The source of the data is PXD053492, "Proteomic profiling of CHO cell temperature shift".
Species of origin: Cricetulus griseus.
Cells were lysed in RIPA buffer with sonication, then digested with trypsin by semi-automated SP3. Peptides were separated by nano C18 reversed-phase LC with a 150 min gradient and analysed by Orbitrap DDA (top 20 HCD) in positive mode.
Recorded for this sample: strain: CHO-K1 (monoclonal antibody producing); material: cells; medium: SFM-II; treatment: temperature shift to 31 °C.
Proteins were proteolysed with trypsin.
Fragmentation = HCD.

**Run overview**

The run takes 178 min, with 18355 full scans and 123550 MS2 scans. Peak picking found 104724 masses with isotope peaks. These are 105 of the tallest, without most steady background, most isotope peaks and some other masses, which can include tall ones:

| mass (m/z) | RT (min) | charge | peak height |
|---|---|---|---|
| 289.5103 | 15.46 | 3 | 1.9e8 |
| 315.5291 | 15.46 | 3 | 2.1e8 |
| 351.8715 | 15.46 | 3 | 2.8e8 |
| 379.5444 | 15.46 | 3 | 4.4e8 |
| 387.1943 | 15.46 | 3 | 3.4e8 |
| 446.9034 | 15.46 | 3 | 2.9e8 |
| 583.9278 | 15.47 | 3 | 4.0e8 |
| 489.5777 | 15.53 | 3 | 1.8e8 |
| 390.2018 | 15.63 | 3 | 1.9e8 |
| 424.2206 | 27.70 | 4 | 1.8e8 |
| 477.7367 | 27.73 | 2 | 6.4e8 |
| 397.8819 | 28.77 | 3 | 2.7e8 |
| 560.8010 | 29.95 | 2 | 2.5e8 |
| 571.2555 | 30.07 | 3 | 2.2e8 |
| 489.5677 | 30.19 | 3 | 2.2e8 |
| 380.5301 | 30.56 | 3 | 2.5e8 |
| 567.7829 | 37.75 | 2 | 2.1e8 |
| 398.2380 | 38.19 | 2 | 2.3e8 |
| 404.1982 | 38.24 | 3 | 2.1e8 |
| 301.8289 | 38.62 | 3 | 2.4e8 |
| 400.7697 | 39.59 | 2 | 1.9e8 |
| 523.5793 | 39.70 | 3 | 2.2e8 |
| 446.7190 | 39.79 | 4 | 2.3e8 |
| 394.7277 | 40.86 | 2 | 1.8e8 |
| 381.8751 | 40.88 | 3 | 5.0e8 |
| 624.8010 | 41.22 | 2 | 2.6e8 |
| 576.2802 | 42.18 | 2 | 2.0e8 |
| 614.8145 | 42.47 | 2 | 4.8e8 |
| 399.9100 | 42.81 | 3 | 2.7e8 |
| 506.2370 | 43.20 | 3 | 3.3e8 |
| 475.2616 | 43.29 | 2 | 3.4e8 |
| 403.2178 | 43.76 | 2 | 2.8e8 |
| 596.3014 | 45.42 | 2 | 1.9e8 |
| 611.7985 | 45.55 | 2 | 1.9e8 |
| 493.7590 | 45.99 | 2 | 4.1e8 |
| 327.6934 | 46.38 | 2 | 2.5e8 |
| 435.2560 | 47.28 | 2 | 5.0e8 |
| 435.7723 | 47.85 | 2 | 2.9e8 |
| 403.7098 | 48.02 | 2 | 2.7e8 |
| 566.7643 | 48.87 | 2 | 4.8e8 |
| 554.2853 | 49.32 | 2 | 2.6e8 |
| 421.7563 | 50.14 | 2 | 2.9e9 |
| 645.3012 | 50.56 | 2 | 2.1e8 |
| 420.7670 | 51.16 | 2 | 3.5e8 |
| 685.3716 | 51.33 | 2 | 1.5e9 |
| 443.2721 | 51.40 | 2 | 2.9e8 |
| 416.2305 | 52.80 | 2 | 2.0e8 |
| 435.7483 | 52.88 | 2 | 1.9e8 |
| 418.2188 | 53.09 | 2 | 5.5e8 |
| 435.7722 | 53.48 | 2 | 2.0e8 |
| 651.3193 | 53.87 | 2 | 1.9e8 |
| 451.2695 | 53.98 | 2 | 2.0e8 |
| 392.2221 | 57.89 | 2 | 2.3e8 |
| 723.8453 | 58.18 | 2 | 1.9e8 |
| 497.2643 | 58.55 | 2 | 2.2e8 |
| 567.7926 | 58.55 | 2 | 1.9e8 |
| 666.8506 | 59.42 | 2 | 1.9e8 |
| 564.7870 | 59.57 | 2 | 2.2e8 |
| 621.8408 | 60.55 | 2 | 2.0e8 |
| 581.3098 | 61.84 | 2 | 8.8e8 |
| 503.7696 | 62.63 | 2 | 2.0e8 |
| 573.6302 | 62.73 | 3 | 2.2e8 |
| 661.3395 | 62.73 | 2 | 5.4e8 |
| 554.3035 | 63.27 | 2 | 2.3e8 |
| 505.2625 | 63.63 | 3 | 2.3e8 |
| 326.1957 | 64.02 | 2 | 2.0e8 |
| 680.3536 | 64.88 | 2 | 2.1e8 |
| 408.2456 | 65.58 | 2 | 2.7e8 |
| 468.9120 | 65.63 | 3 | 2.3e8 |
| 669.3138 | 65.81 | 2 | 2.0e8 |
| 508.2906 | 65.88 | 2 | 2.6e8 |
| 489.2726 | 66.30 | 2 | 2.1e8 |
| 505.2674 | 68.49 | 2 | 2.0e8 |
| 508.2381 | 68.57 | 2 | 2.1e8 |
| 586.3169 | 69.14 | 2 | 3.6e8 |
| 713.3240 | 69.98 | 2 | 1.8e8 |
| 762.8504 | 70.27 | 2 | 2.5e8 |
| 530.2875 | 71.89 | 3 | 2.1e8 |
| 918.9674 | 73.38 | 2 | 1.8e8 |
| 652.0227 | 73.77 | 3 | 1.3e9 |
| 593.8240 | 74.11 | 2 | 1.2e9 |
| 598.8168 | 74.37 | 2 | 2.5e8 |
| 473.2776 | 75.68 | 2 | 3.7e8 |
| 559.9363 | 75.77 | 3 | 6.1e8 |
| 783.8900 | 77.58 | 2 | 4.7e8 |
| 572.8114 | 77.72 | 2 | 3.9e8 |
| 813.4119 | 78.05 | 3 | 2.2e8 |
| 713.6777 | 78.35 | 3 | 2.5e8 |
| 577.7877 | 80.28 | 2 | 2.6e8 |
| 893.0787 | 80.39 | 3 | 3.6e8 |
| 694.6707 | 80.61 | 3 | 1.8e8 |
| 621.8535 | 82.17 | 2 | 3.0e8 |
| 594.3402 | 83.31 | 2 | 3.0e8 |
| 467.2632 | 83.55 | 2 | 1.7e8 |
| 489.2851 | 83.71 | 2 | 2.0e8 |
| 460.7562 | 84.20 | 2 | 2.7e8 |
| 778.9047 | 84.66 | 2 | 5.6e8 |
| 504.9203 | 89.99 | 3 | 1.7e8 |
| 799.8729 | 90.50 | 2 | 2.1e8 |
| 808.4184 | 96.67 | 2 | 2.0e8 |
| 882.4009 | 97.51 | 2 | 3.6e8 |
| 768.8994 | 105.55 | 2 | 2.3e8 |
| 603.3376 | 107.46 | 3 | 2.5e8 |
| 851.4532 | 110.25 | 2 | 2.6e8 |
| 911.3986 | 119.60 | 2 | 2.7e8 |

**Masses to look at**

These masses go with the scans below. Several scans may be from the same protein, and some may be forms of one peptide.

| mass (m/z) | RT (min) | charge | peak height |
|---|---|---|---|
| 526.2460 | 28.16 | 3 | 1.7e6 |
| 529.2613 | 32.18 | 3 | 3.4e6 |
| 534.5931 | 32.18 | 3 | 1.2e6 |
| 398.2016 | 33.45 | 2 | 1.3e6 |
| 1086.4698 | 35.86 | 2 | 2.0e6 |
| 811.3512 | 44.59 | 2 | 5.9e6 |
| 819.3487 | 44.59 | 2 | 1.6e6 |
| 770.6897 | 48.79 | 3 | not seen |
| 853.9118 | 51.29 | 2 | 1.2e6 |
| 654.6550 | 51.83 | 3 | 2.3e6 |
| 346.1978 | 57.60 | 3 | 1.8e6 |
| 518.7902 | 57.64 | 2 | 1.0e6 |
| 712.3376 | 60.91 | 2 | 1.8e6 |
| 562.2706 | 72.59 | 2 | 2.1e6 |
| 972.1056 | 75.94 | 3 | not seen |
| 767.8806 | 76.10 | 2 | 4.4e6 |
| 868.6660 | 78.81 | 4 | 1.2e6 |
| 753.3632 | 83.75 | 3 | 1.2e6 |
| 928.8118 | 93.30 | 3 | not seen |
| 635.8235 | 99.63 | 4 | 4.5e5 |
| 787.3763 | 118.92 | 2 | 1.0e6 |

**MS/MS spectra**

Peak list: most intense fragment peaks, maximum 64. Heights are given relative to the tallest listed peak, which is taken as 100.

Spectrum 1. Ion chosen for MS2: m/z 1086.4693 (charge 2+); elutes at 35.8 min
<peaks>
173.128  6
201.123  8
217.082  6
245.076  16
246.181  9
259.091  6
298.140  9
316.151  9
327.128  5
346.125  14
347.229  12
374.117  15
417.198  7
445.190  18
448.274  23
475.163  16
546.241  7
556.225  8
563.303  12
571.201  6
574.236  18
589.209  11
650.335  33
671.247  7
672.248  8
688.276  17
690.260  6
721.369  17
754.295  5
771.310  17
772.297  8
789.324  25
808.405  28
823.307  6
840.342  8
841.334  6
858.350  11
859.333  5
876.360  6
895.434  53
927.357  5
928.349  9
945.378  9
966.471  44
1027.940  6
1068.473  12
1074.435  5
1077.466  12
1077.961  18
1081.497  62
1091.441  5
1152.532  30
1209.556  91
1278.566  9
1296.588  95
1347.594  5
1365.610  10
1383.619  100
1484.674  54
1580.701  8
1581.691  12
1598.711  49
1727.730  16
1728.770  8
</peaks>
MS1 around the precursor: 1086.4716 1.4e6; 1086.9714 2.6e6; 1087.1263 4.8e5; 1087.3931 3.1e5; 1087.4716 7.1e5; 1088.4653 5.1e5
Peak labels: 246.18 -> y2, 347.23 -> y3, 448.27 -> y4, 563.30 -> y5, 650.34 -> y6, 721.37 -> y7, 808.41 -> y8, 895.43 -> y9, 966.47 -> y10, 1081.50 -> y11, 1152.53 -> y12, 1209.56 -> y13, 1296.59 -> y14, 1383.62 -> y15, 1484.67 -> y16, 1598.71 -> y17, 201.12 -> b2, 316.15 -> b3, 445.19 -> b4, 574.24 -> b5, 688.28 -> b6, 789.32 -> b7, 876.36 -> b8, 1091.44 -> b11, 1278.57 -> y14-H2O, 1365.61 -> y15-H2O, 1580.70 -> y17-H2O, 1581.69 -> y17-NH3, 1027.94 -> y21-H2O++, 298.14 -> b3-H2O, 556.23 -> b5-H2O, 671.25 -> b6-NH3, 771.31 -> b7-H2O, 772.30 -> b7-NH3, 858.35 -> b8-H2O, 859.33 -> b8-NH3, 945.38 -> b9-H2O, 173.13 -> a2, 417.20 -> a4, 546.24 -> a5, 1077.47 -> p-H2O++, 1077.96 -> p-NH3++, 217.08 -> internal TD, 245.08 -> internal DE, 259.09 -> internal EE, 346.13 -> internal TDE, 374.12 -> internal DEE, 475.16 -> internal TDEE
Suggested sequence: VTDEENTSSGADASSASDTTVK
ID confidence: high
Competing matches: nothing close

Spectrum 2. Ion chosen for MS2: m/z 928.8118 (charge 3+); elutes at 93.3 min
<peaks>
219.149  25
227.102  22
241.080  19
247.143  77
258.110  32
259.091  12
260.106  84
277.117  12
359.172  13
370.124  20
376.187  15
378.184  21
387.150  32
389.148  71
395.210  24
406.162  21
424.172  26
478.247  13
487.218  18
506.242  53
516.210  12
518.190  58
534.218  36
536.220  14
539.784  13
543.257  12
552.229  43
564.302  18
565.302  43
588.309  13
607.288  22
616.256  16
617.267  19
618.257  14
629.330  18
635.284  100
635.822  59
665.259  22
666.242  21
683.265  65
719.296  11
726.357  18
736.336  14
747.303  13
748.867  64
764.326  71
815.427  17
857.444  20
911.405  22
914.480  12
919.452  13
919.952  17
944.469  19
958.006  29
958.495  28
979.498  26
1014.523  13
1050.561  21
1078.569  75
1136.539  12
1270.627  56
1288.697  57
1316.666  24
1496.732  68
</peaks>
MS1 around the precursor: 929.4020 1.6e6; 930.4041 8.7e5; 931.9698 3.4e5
Peak labels: 629.33 -> y6, 815.43 -> y8, 944.47 -> y9, 1270.63 -> y12, 635.82 -> y12++, 1496.73 -> y14, 748.87 -> y14++, 726.36 -> b6, 979.50 -> b9, 1078.57 -> b10, 539.78 -> b10++, 588.31 -> b11++, 1288.70 -> b12, 1050.56 -> a10
Suggested sequence: STLTHWGPVVPIPEPTQESVGQATPR
ID confidence: fairly high
Competing matches: nothing close

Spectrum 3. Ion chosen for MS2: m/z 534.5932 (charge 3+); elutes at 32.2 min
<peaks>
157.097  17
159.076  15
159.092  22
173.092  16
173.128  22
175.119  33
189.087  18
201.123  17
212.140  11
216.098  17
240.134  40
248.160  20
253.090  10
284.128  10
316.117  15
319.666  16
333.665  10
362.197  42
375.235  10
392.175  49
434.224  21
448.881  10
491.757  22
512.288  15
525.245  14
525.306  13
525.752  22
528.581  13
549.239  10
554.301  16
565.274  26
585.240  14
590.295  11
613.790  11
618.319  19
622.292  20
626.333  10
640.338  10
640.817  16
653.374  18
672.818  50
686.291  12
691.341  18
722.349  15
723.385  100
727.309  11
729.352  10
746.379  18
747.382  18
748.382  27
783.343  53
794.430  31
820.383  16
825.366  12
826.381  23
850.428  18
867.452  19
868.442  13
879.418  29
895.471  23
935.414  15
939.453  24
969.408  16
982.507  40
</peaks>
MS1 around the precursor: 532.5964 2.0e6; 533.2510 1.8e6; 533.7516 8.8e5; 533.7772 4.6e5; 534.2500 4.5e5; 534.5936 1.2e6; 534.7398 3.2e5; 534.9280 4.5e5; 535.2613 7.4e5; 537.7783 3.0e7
Peak labels: 175.12 -> y1, 375.24 -> y3, 512.29 -> y4, 626.33 -> y5, 723.39 -> y6, 362.20 -> y6++, 794.43 -> y7, 895.47 -> y8, 982.51 -> y9, 491.76 -> y9++, 565.27 -> y10++, 622.29 -> y11++, 672.82 -> y12++, 448.88 -> y12+++, 722.35 -> y13++, 159.08 -> b2, 590.30 -> y11-CH4SO++, 613.79 -> y11-NH3++, 640.82 -> y12-CH4SO++, 240.13 -> b3-H2O, 528.58 -> p-H2O+++
Suggested sequence: GTVTNM[Oxidation]STAPNHTVR
ID confidence: high
Competing matches: nothing close

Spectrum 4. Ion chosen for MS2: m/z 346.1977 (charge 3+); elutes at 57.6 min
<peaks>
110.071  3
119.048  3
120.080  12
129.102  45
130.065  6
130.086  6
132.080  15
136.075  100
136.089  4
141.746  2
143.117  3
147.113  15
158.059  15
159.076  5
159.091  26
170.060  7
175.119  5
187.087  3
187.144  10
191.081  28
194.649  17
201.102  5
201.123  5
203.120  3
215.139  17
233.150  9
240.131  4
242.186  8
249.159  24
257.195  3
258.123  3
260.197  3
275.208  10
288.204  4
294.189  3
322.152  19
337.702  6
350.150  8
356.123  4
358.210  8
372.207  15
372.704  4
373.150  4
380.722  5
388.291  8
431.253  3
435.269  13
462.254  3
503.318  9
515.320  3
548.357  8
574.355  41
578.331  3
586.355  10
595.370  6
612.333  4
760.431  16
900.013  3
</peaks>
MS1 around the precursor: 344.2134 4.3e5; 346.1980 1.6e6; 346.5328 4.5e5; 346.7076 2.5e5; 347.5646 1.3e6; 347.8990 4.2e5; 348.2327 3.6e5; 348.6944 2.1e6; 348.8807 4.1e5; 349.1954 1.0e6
Peak labels: 147.11 -> y1, 275.21 -> y2, 388.29 -> y3, 194.65 -> y3++, 503.32 -> y4, 574.36 -> y5, 760.43 -> y6, 380.72 -> y6++, 462.25 -> y7++, 129.10 -> y1-H2O, 130.09 -> y1-NH3, 257.20 -> y2-H2O, 372.21 -> y6-NH3++, 249.16 -> a2, 242.19 -> internal LK, 258.12 -> internal WA, 322.15 -> internal YW-CO, 350.15 -> internal YW, 373.15 -> internal WAD, 136.08 -> imm Y, 159.09 -> imm W
Suggested sequence: LYWADLKK
ID confidence: high
Competing matches: nothing close

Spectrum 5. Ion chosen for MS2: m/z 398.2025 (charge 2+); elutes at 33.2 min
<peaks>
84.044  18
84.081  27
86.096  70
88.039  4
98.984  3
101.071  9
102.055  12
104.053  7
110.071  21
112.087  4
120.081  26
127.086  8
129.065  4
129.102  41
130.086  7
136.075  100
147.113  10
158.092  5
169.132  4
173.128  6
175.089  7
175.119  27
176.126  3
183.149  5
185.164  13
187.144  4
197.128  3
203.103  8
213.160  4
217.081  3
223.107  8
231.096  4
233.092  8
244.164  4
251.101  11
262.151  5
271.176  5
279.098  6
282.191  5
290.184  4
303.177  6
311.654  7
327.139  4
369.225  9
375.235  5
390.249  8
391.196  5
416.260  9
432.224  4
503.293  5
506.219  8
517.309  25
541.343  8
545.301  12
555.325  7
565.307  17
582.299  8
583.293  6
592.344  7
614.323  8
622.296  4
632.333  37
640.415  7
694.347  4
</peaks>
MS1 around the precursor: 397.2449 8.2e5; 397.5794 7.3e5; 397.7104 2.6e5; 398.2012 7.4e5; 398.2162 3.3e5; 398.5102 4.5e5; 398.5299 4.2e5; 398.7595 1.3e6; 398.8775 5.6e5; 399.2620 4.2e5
Peak labels: 175.12 -> y1, 416.26 -> y4, 517.31 -> y5, 632.33 -> y6, 279.10 -> b2, 158.09 -> y1-NH3, 271.18 -> y2-NH3, 614.32 -> y6-H2O, 251.10 -> a2, 101.07 -> internal GA-CO, 129.07 -> internal GA, 217.08 -> internal DT, 86.10 -> imm L/I, 88.04 -> imm D, 112.09 -> imm R-NH3, 136.08 -> imm Y
Suggested sequence: YDTGAIR
ID confidence: fairly high
Competing matches: nothing close

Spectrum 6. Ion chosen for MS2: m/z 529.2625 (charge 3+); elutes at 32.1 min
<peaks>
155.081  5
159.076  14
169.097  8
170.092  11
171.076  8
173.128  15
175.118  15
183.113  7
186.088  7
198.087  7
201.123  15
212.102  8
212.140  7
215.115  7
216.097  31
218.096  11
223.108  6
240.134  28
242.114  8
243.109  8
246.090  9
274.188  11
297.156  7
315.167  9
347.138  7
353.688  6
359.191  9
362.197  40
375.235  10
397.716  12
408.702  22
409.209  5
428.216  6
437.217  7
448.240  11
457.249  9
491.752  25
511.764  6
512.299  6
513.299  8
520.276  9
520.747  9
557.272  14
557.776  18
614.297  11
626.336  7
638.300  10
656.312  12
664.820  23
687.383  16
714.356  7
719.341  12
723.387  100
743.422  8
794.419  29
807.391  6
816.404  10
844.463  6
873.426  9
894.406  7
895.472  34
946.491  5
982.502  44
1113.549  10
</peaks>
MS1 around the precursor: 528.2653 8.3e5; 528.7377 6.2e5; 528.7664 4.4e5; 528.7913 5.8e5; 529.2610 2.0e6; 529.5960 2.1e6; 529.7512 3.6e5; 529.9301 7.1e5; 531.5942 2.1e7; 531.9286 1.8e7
Compared with scan 3, this peptide measures about 15.99 Da lighter. Shared peaks include scan 3's y3, y5, y6, y6++, y7, y8, y9 and y9++. Shifted by that mass, divided by the ion's charge: scan 3's y10++ to 557.27, y11++ to 614.30, y12++ to 664.82, y13++ to 714.36.
Peak labels: 175.12 -> y1, 274.19 -> y2, 375.24 -> y3, 626.34 -> y5, 723.39 -> y6, 362.20 -> y6++, 794.42 -> y7, 397.72 -> y7++, 895.47 -> y8, 448.24 -> y8++, 982.50 -> y9, 491.75 -> y9++, 1113.55 -> y10, 557.27 -> y10++, 614.30 -> y11++, 664.82 -> y12++, 714.36 -> y13++, 159.08 -> b2, 359.19 -> b4, 353.69 -> y6-NH3++, 656.31 -> y12-NH3++, 240.13 -> b3-H2O, 169.10 -> internal AP, 173.13 -> internal TV-CO, 183.11 -> internal TV-H2O, 198.09 -> internal TN-H2O, 201.12 -> internal TV, 212.10 -> internal PN, 216.10 -> internal TN, 218.10 -> internal NM-CO, 246.09 -> internal NM, 297.16 -> internal VTN-H2O, 315.17 -> internal VTN, 347.14 -> internal TNM, 557.78 -> y10++ M+1
Suggested sequence: GTVTNMSTAPNHTVR
ID confidence: high
Competing matches: nothing close

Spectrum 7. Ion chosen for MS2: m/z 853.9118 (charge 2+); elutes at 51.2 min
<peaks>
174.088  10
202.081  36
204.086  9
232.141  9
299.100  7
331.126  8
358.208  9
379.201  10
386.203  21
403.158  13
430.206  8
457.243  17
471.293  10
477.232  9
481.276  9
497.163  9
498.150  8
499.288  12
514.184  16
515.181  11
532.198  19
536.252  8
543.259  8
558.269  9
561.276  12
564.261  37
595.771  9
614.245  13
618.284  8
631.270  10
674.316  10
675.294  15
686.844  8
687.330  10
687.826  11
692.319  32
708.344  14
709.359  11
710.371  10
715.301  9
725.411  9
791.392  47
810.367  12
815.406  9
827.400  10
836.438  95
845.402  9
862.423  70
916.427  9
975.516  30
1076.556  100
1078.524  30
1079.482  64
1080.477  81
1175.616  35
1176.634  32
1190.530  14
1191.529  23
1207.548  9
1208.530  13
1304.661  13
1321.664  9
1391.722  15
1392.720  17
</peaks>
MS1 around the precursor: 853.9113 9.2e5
Peak labels: 477.23 -> y5, 564.26 -> y6, 692.32 -> y7, 791.39 -> y8, 862.42 -> y9, 975.52 -> y10, 1076.56 -> y11, 1175.62 -> y12, 1304.66 -> y13, 1391.72 -> y14, 202.08 -> b2, 403.16 -> b4, 532.20 -> b5, 631.27 -> b6, 845.40 -> b8, 916.43 -> b9, 674.32 -> y7-H2O, 675.29 -> y7-NH3, 299.10 -> b3-NH3, 514.18 -> b5-H2O, 515.18 -> b5-NH3, 614.25 -> b6-NH3, 715.30 -> b7-NH3, 827.40 -> b8-H2O, 174.09 -> a2, 331.13 -> internal NSE, 386.20 -> internal AVQS, 1392.72 -> y14 M+1
Suggested sequence: NSNSEVTLAVQSGSEGK
ID confidence: high
Competing matches: nothing close

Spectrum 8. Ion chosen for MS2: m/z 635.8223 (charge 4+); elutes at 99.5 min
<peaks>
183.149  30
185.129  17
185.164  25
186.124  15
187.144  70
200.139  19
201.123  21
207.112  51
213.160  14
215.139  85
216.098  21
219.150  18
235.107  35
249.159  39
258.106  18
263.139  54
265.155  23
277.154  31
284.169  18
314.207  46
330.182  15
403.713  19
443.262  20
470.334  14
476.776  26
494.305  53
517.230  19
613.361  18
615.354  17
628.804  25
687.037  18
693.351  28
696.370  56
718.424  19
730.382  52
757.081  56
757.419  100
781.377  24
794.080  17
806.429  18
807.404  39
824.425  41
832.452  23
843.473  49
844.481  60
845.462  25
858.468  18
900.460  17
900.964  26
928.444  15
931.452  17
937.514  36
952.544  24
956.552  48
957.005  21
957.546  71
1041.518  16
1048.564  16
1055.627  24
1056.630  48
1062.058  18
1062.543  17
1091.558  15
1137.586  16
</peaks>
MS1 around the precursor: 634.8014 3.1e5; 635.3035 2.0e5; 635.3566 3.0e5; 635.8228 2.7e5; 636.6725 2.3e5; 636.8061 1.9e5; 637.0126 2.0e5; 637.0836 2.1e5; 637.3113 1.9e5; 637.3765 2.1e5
Peak labels: 284.17 -> y2, 494.31 -> y4, 696.37 -> y6, 824.43 -> y7, 937.51 -> y8, 1137.59 -> y10, 235.11 -> b2, 928.44 -> b8, 1041.52 -> b9, 806.43 -> y7-H2O, 807.40 -> y7-NH3, 403.71 -> y7-H2O++, 330.18 -> b3-H2O, 443.26 -> b4-H2O, 693.35 -> b12-H2O++, 207.11 -> a2, 900.46 -> a8, 314.21 -> internal SLL
Suggested sequence: FSLLSQHDISFQEALQSDPLHK
ID confidence: fairly high
Competing matches: nothing close

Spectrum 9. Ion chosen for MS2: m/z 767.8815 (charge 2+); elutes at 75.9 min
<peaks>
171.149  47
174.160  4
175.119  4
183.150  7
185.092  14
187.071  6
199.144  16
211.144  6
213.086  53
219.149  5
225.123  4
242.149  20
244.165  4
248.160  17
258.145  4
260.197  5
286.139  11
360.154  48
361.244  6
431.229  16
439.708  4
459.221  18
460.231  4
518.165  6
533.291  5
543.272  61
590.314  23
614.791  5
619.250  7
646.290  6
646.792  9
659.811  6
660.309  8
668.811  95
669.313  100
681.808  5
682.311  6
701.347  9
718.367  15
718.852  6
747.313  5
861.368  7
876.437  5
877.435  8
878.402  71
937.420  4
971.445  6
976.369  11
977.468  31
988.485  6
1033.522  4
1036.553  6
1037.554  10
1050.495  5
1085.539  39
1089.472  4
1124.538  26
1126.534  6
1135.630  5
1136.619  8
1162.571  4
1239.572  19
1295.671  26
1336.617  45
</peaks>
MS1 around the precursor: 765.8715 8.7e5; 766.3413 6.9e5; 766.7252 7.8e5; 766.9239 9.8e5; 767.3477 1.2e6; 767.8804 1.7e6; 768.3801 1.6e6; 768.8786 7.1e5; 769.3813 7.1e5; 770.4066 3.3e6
Peak labels: 248.16 -> y2, 361.24 -> y3, 533.29 -> y5, 590.31 -> y6, 718.37 -> y7, 878.40 -> y8, 439.71 -> y8++, 977.47 -> y9, 1124.54 -> y10, 1239.57 -> y11, 1336.62 -> y12, 668.81 -> y12++, 199.14 -> b2, 701.35 -> y7-NH3, 861.37 -> y8-NH3, 659.81 -> y12-H2O++, 171.15 -> a2, 185.09 -> internal PD-CO, 213.09 -> internal PD, 286.14 -> internal GDI, 360.15 -> internal PDF, 459.22 -> internal VPDF, 619.25 -> internal PDFVC[Carbamidomethyl], 747.31 -> internal PDFVC[Carbamidomethyl]Q, 660.31 -> y12-H2O++ M+1, 669.31 -> y12++ M+1
Suggested sequence: VVPDFVC[Carbamidomethyl]QGGDITK
ID confidence: high
Competing matches: nothing close

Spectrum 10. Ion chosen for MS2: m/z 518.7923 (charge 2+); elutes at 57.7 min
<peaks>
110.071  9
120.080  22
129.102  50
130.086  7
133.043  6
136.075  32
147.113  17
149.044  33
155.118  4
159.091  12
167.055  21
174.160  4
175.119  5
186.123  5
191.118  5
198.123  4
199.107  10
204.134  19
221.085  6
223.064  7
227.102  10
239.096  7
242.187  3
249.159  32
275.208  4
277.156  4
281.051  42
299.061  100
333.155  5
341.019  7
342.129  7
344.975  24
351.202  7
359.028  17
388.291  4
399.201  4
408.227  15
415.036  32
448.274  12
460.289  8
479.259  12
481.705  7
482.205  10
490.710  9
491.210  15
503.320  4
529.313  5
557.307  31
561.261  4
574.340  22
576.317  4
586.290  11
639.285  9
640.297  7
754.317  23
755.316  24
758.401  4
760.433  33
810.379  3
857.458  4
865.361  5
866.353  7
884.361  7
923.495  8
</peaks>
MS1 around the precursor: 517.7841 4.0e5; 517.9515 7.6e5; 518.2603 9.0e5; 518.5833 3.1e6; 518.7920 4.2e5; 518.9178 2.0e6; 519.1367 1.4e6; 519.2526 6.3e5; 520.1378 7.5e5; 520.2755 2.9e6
Same neutral mass as scan 4, at another charge and at about the same time. Shared peaks include that scan's y1, y2, y3, y4 and y6.
Peak labels: 147.11 -> y1, 275.21 -> y2, 388.29 -> y3, 503.32 -> y4, 760.43 -> y6, 923.50 -> y7, 277.16 -> b2, 129.10 -> y1-H2O, 130.09 -> y1-NH3, 249.16 -> a2, 136.08 -> imm Y, 159.09 -> imm W
Suggested sequence: LYWADLKK
ID confidence: high
Competing matches: nothing close

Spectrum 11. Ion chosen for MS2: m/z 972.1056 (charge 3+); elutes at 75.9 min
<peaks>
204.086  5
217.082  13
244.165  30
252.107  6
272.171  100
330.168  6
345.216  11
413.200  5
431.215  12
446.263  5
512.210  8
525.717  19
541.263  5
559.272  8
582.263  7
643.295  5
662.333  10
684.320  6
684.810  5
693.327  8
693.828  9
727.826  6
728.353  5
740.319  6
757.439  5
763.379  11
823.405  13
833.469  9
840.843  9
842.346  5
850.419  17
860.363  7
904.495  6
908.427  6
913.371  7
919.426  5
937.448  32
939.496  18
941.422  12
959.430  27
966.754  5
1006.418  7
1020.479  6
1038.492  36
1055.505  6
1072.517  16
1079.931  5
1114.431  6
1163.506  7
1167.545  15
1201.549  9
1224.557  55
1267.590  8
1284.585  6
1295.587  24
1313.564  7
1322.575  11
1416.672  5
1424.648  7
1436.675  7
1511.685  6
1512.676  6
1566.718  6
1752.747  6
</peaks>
Peak labels: 244.17 -> y2, 345.22 -> y3, 446.26 -> y4, 662.33 -> y6, 763.38 -> y7, 850.42 -> y8, 937.45 -> y9, 1038.49 -> y10, 1167.55 -> y11, 1224.56 -> y12, 1295.59 -> y13, 1424.65 -> y14, 1511.69 -> y15, 217.08 -> b2, 330.17 -> b3, 431.22 -> b4, 559.27 -> b5, 860.36 -> b8, 959.43 -> b9, 1072.52 -> b10, 1201.55 -> b11, 919.43 -> y9-H2O, 1020.48 -> y10-H2O, 413.20 -> b4-H2O, 541.26 -> b5-H2O, 842.35 -> b8-H2O, 941.42 -> b9-H2O, 1055.51 -> b10-NH3, 1284.59 -> b12-H2O, 1512.68 -> y15 M+1
Suggested sequence: TDLTQGDEVIETTSEAGETSSTSETTPK
ID confidence: high
Competing matches: nothing close

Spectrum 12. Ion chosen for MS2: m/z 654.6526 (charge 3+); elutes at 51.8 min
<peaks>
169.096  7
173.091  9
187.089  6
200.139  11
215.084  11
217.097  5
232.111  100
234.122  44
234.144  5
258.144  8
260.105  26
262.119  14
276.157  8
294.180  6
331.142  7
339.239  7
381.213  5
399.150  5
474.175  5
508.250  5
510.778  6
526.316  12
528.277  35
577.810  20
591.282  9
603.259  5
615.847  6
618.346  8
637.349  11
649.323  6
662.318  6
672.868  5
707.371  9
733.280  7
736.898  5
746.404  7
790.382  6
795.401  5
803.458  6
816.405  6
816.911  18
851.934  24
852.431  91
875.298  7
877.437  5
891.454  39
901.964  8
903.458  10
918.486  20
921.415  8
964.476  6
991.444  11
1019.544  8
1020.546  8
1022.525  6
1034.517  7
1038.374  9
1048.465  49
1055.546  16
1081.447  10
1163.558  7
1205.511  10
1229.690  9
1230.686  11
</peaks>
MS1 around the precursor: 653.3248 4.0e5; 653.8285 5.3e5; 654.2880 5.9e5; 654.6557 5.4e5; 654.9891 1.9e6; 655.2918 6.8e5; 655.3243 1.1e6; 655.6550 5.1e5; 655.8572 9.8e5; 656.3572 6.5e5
Peak labels: 294.18 -> y2, 381.21 -> y3, 707.37 -> y7, 891.45 -> y9, 1019.54 -> y10, 1229.69 -> y12, 816.41 -> y15++, 851.93 -> y16++, 260.11 -> b2, 331.14 -> b3, 733.28 -> b6, 232.11 -> a2, 339.24 -> internal PIK, 474.18 -> internal AC[Carbamidomethyl]QN, 1020.55 -> y10 M+1, 1230.69 -> y12 M+1
Suggested sequence: C[Carbamidomethyl]VAC[Carbamidomethyl]QNPIKPSPSAASFK
ID confidence: fairly high
Competing matches: nothing close

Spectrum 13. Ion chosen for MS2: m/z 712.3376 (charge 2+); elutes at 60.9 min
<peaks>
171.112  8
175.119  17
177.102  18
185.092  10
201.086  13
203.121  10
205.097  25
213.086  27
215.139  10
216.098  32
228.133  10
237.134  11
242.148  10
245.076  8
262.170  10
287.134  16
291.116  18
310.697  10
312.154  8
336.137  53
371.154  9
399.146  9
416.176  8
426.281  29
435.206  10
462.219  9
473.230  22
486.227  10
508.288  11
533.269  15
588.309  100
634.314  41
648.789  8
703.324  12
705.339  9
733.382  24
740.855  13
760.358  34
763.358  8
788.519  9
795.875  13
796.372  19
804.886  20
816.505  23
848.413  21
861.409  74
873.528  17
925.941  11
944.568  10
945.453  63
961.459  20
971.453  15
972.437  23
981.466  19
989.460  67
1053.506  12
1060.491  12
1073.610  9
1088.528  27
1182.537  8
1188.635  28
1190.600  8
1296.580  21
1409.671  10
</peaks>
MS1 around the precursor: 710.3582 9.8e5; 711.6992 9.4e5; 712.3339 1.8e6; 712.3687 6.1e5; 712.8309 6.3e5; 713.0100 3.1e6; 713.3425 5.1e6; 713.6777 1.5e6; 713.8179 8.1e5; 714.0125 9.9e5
Peak labels: 175.12 -> y1, 588.31 -> y6, 760.36 -> y8, 861.41 -> y9, 989.46 -> y10, 1088.53 -> y11, 205.10 -> b2, 336.14 -> b3, 435.21 -> b4, 971.45 -> y10-H2O, 972.44 -> y10-NH3, 486.23 -> y10-H2O++, 177.10 -> a2, 216.10 -> internal GTG, 287.13 -> internal QTG, 371.15 -> internal TGDP
Suggested sequence: GFMVQTGDPTGTGR
ID confidence: fairly high
Competing matches: nothing close
Further peaks fit a co-eluting peptide: VAVRPPPVGAEDPDVTASAER/3 at m/z 711.70, with 171.11 -> b2, 426.28 -> b4, 533.27 -> y5, 634.31 -> y6, 733.38 -> y7, 816.51 -> b8, 848.41 -> y8, 873.53 -> b9, 944.57 -> b10, 1060.49 -> y10, 1073.61 -> b11, 1188.64 -> b12

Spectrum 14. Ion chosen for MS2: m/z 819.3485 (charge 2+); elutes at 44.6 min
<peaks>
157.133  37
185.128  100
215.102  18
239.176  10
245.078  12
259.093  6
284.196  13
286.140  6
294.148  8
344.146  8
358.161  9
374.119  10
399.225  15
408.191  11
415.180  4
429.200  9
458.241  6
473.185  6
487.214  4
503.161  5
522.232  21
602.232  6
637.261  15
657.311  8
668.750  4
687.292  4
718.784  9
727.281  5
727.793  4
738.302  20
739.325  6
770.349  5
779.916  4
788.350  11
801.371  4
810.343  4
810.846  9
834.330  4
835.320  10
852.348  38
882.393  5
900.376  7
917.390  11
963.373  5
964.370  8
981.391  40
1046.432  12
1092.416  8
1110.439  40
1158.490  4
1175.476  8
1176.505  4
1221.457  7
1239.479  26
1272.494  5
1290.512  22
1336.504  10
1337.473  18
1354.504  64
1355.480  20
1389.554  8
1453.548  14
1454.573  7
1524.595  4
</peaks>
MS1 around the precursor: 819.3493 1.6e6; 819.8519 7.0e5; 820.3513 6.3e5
Peak labels: 294.15 -> y2, 408.19 -> y3, 522.23 -> y4, 637.26 -> y5, 738.30 -> y6, 852.35 -> y7, 981.39 -> y8, 1110.44 -> y9, 1239.48 -> y10, 1354.50 -> y11, 727.28 -> y12++, 1524.60 -> y13, 185.13 -> b2, 284.20 -> b3, 399.23 -> b4, 657.31 -> b6, 788.35 -> y7-CH4SO, 834.33 -> y7-H2O, 835.32 -> y7-NH3, 917.39 -> y8-CH4SO, 963.37 -> y8-H2O, 964.37 -> y8-NH3, 1046.43 -> y9-CH4SO, 1092.42 -> y9-H2O, 1175.48 -> y10-CH4SO, 1221.46 -> y10-H2O, 1290.51 -> y11-CH4SO, 1336.50 -> y11-H2O, 1337.47 -> y11-NH3, 668.75 -> y11-H2O++, 718.78 -> y12-NH3++, 882.39 -> b8-H2O, 157.13 -> a2, 810.34 -> p-H2O++, 810.85 -> p-NH3++, 215.10 -> internal VD, 245.08 -> internal DE, 259.09 -> internal EE, 286.14 -> internal AVD, 344.15 -> internal VDE, 374.12 -> internal DEE, 415.18 -> internal AVDE, 473.19 -> internal VDEE, 503.16 -> internal DEEE
Suggested sequence: LAVDEEENTDNNM[Oxidation]K
ID confidence: high
Competing matches: nothing close

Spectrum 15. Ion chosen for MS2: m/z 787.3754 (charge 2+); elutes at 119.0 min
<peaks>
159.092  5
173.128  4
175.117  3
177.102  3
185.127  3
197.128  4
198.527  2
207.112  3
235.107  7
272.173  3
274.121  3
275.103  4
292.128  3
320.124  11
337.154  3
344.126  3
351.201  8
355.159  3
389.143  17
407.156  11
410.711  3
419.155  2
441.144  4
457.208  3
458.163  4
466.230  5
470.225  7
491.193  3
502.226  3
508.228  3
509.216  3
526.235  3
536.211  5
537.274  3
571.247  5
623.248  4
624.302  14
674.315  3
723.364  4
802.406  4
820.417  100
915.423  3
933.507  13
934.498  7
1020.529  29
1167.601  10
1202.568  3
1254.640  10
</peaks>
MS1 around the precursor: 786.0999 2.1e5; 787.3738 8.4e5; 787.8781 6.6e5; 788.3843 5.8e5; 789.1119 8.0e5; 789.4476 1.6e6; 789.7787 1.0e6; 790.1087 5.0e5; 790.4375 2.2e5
Peak labels: 351.20 -> y3, 466.23 -> y4, 537.27 -> y5, 624.30 -> y6, 723.36 -> y7, 820.42 -> y8, 410.71 -> y8++, 933.51 -> y9, 1020.53 -> y10, 1167.60 -> y11, 1254.64 -> y12, 320.12 -> b3, 407.16 -> b4, 802.41 -> y8-H2O, 389.14 -> b4-H2O, 536.21 -> b5-H2O, 623.25 -> b6-H2O, 292.13 -> a3, 197.13 -> internal PV, 207.11 -> internal FS-CO, 235.11 -> internal FS, 470.23 -> internal PVSAD
Suggested sequence: DGFSFSIPVSADGFK
ID confidence: high
Competing matches: nothing close

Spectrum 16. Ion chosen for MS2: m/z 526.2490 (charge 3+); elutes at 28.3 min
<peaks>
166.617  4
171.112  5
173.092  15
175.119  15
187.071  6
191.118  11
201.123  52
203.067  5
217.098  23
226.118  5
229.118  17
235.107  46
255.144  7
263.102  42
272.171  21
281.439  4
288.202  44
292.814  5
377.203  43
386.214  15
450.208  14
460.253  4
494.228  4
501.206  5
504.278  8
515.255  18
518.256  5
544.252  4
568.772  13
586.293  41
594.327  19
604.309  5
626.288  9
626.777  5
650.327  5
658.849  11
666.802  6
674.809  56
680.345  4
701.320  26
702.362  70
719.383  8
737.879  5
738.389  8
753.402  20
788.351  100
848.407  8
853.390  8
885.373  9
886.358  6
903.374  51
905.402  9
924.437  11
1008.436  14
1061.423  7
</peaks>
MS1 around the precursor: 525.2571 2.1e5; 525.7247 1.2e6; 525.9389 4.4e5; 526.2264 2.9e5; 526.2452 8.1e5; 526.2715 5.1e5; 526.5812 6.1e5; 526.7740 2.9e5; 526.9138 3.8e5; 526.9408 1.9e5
Peak labels: 175.12 -> y1, 288.20 -> y2, 504.28 -> y4, 719.38 -> y6, 848.41 -> y7, 1008.44 -> y8, 568.77 -> y9++, 626.29 -> y10++, 674.81 -> y11++, 450.21 -> y11+++, 229.12 -> b2, 201.12 -> a2
Suggested sequence: VEPDKC[Carbamidomethyl]ESQTDIR
ID confidence: fairly high
Competing matches: nothing close
Further peaks fit a co-eluting peptide: FDSDAENPR/2 at m/z 525.73, with 263.10 -> b2, 272.17 -> y2, 386.21 -> y3, 515.26 -> y4, 586.29 -> y5, 701.32 -> y6, 788.35 -> y7, 903.37 -> y8

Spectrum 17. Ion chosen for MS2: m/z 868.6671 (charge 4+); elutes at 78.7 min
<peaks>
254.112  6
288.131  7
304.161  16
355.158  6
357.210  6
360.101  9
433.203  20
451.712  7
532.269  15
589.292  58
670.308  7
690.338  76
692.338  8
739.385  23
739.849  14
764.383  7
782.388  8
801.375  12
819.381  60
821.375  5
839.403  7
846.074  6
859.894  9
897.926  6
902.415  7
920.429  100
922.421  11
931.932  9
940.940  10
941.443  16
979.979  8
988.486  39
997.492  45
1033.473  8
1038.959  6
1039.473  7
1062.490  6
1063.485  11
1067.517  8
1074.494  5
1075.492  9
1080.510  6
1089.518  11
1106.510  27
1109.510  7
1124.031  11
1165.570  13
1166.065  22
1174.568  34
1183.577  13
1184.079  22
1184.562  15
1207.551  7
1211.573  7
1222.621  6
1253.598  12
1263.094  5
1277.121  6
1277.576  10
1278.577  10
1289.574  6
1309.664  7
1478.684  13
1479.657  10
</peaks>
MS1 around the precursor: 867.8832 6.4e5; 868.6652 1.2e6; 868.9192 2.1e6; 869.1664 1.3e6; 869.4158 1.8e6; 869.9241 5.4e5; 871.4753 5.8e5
Peak labels: 304.16 -> y2, 433.20 -> y3, 532.27 -> y4, 589.29 -> y5, 690.34 -> y6, 819.38 -> y7, 920.43 -> y8, 1106.51 -> y9, 1207.55 -> y10, 1478.68 -> y13, 739.85 -> y13++, 1038.96 -> y19++, 1074.49 -> y20++, 357.21 -> b3, 1067.52 -> b11, 1211.57 -> b13, 940.94 -> b20++, 997.49 -> b21++, 1089.52 -> b23++, 1183.58 -> b25++, 801.38 -> y7-H2O, 902.42 -> y8-H2O, 451.71 -> y8-H2O++, 1277.58 -> y11-NH3, 764.38 -> b8-H2O, 931.93 -> b20-H2O++, 988.49 -> b21-H2O++, 1124.03 -> b24-H2O++, 1174.57 -> b25-H2O++, 288.13 -> internal TW, 941.44 -> b20++ M+1, 1184.08 -> b25++ M+1, 1278.58 -> y11-NH3 M+1
Suggested sequence: EVKPGAAELGDSGLASSSHSLPSSTWTETGVEER
ID confidence: high
Competing matches: nothing close

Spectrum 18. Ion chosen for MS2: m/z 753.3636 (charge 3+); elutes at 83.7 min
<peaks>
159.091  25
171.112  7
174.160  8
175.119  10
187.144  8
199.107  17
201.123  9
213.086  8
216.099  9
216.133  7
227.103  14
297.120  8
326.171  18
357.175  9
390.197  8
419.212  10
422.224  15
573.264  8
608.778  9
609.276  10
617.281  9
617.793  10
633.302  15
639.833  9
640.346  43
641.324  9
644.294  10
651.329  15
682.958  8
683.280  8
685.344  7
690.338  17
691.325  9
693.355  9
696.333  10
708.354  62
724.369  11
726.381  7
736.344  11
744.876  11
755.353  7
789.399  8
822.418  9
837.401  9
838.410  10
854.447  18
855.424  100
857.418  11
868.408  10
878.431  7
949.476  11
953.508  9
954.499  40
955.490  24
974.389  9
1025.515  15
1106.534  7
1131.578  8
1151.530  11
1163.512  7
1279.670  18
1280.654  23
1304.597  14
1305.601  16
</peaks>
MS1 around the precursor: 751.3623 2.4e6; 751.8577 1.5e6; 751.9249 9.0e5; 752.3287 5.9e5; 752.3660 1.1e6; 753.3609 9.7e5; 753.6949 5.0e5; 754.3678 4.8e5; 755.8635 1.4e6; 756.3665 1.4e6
Peak labels: 422.22 -> y4, 651.33 -> y6, 326.17 -> y6++, 708.35 -> y7, 855.42 -> y8, 954.50 -> y9, 1025.52 -> y10, 633.30 -> b5, 617.28 -> b11++, 1304.60 -> b12, 690.34 -> y7-H2O, 691.33 -> y7-NH3, 837.40 -> y8-H2O, 838.41 -> y8-NH3, 419.21 -> y8-H2O++, 868.41 -> y17-H2O++, 227.10 -> b2-NH3, 573.26 -> b10-NH3++, 608.78 -> b11-NH3++, 644.29 -> b12-NH3++, 216.13 -> a2, 171.11 -> internal AV, 216.10 -> internal NT, 159.09 -> imm W, 609.28 -> b11-NH3++ M+1, 1305.60 -> b12 M+1
Suggested sequence: DKNFQWANTGAAVFGTQSTSK
ID confidence: fairly high
Competing matches: nothing close

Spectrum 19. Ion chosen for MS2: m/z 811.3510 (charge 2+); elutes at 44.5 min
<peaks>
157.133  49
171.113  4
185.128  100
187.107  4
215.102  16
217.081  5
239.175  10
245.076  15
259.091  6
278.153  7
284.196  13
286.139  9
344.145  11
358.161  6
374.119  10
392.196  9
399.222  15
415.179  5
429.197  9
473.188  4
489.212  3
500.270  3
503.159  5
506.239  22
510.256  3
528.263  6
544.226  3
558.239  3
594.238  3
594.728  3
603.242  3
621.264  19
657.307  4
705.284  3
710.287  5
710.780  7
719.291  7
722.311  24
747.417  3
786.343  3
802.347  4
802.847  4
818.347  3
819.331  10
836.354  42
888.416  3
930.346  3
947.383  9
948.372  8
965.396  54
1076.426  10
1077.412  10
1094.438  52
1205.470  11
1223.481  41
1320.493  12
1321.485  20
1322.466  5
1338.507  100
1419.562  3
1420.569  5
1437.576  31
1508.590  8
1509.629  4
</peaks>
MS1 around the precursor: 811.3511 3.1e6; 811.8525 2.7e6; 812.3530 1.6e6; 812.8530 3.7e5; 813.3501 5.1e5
Relative to scan 14, this peptide measures about 15.99 Da lighter. Recurring here: scan 14's b2, b3, b4 and b6. Shifted by that mass: that scan's y2 to 278.15, y3 to 392.20, y4 to 506.24, y5 to 621.26, y6 to 722.31.
Peak labels: 278.15 -> y2, 392.20 -> y3, 506.24 -> y4, 621.26 -> y5, 722.31 -> y6, 836.35 -> y7, 965.40 -> y8, 1094.44 -> y9, 1223.48 -> y10, 1338.51 -> y11, 1437.58 -> y12, 719.29 -> y12++, 185.13 -> b2, 284.20 -> b3, 399.22 -> b4, 528.26 -> b5, 657.31 -> b6, 786.34 -> b7, 489.21 -> y4-NH3, 705.28 -> y6-NH3, 818.35 -> y7-H2O, 819.33 -> y7-NH3, 947.38 -> y8-H2O, 948.37 -> y8-NH3, 1076.43 -> y9-H2O, 1077.41 -> y9-NH3, 1205.47 -> y10-H2O, 603.24 -> y10-H2O++, 1320.49 -> y11-H2O, 1321.49 -> y11-NH3, 1419.56 -> y12-H2O, 710.29 -> y12-H2O++, 710.78 -> y12-NH3++, 510.26 -> b5-H2O, 157.13 -> a2, 500.27 -> a5, 802.35 -> p-H2O++, 171.11 -> internal AV, 187.11 -> internal VD-CO, 215.10 -> internal VD, 217.08 -> internal TD, 245.08 -> internal DE, 259.09 -> internal EE, 286.14 -> internal AVD, 344.15 -> internal VDE, 374.12 -> internal DEE, 415.18 -> internal AVDE, 473.19 -> internal VDEE, 503.16 -> internal DEEE, 802.85 -> p-H2O++ M+1, 1420.57 -> y12-H2O M+1
Suggested sequence: LAVDEEENTDNNMK
ID confidence: high
Competing matches: nothing close

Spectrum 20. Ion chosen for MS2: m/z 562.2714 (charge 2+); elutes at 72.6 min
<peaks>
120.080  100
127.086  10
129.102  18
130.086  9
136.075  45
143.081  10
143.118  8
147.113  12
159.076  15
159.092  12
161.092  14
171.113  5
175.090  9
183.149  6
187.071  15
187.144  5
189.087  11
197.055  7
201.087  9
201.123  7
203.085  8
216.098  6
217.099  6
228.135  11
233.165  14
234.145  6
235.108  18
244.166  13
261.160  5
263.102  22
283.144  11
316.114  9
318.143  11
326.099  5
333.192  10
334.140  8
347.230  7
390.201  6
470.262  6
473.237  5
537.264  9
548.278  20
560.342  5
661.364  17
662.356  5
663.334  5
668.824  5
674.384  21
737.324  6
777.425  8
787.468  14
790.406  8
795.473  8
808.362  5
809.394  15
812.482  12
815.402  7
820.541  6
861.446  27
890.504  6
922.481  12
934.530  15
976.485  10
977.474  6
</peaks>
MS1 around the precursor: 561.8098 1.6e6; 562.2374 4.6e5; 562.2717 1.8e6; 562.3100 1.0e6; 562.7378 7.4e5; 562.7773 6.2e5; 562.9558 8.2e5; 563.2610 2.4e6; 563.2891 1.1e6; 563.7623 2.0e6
Peak labels: 147.11 -> y1, 333.19 -> y2, 548.28 -> y4, 661.36 -> y5, 790.41 -> y6, 861.45 -> y7, 976.49 -> y8, 263.10 -> b2, 334.14 -> b3, 129.10 -> y1-H2O, 130.09 -> y1-NH3, 235.11 -> a2, 316.11 -> internal DAE, 120.08 -> imm F, 159.09 -> imm W
Suggested sequence: FDAEISQWK
ID confidence: high
Competing matches: nothing close

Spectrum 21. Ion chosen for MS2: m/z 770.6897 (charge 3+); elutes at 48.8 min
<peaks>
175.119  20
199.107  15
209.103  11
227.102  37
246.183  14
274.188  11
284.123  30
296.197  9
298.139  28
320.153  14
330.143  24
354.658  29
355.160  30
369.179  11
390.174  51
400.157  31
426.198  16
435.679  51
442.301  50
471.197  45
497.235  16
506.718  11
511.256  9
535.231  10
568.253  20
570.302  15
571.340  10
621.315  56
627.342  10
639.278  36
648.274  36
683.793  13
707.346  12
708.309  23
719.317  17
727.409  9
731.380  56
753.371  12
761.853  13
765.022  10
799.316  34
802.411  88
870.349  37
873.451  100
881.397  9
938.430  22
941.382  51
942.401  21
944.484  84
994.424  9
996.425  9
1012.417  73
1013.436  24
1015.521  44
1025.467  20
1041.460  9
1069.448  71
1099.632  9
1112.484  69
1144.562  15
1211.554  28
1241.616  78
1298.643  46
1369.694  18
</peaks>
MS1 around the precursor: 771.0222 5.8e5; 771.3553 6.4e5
Peak labels: 246.18 -> y2, 442.30 -> y4, 571.34 -> y5, 731.38 -> y6, 802.41 -> y7, 873.45 -> y8, 944.48 -> y9, 1015.52 -> y10, 1144.56 -> y11, 1241.62 -> y12, 621.32 -> y12++, 1298.64 -> y13, 1369.69 -> y14, 209.10 -> b2, 568.25 -> b7, 639.28 -> b8, 799.32 -> b9, 400.16 -> b9++, 870.35 -> b10, 435.68 -> b10++, 941.38 -> b11, 471.20 -> b11++, 1012.42 -> b12, 506.72 -> b12++, 1069.45 -> b13, 535.23 -> b13++, 648.27 -> b15++, 683.79 -> b16++, 719.32 -> b17++, 994.42 -> b12-H2O, 765.02 -> p-NH3+++, 199.11 -> internal PE-CO, 227.10 -> internal PE, 284.12 -> internal GPE, 296.20 -> internal PVV, 298.14 -> internal PEA, 355.16 -> internal AGPE, 369.18 -> internal PEAA
Suggested sequence: AHSSGGAAC[Carbamidomethyl]AAAGPEAAAAC[Carbamidomethyl]EPVVK
ID confidence: high
Competing matches: nothing close

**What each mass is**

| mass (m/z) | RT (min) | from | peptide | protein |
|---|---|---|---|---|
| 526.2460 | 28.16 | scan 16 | VEPDKC[Carbamidomethyl]ESQTDIR | Ranbp2 |
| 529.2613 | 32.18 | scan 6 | GTVTNMSTAPNHTVR | Ranbp2 |
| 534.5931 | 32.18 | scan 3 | GTVTNM[Oxidation]STAPNHTVR | Ranbp2 |
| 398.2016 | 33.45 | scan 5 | YDTGAIR | Ranbp2 |
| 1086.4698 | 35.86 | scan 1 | VTDEENTSSGADASSASDTTVK | Ranbp2 |
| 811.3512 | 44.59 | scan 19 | LAVDEEENTDNNMK | TFRC |
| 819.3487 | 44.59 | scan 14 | LAVDEEENTDNNM[Oxidation]K | TFRC |
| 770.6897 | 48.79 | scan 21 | AHSSGGAAC[Carbamidomethyl]AAAGPEAAAAC[Carbamidomethyl]EPVVK | Pde12 |
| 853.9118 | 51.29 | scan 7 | NSNSEVTLAVQSGSEGK | Ranbp2 |
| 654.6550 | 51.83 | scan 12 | C[Carbamidomethyl]VAC[Carbamidomethyl]QNPIKPSPSAASFK | Ranbp2 |
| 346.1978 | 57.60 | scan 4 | LYWADLKK | TFRC |
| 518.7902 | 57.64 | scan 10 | LYWADLKK | TFRC |
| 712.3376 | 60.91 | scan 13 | GFMVQTGDPTGTGR | Ppil3 |
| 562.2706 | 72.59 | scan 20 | FDAEISQWK | Ranbp2 |
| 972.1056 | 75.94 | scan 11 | TDLTQGDEVIETTSEAGETSSTSETTPK | Ranbp2 |
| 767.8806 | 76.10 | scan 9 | VVPDFVC[Carbamidomethyl]QGGDITK | Ranbp2 |
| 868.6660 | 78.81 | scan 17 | EVKPGAAELGDSGLASSSHSLPSSTWTETGVEER | Pde12 |
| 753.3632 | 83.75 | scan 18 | DKNFQWANTGAAVFGTQSTSK | Ranbp2 |
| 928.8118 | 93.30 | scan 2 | STLTHWGPVVPIPEPTQESVGQATPR | Urb1 |
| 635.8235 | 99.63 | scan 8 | FSLLSQHDISFQEALQSDPLHK | Pde12 |
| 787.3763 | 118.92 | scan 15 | DGFSFSIPVSADGFK | Ranbp2 |

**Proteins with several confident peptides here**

- Scans 1, 3, 5, 6, 7, 9, 11, 12, 15, 16, 18 and 20: 11 peptides of E3 SUMO-protein ligase RanBP2 (Ranbp2, A0A8C2QC64). These scans cover residues 422-428, 1305-1319, 1559-1576, 1763-1777, 1923-1931, 2069-2090, 2358-2385, 2434-2463, 2742-2762 and 2986-2999 of its 3094 residues.
- Scans 4, 10, 14 and 19: 2 peptides of Transferrin receptor protein 1 (TFRC, Q07891). These scans cover residues 40-53 and 122-129 of its 757 residues.
- Scans 8, 17 and 21: 3 peptides of 2',5'-phosphodiesterase 12 (Pde12, A0A8C2MTM5). These scans cover residues 99-123, 199-232 and 390-411 of its 608 residues.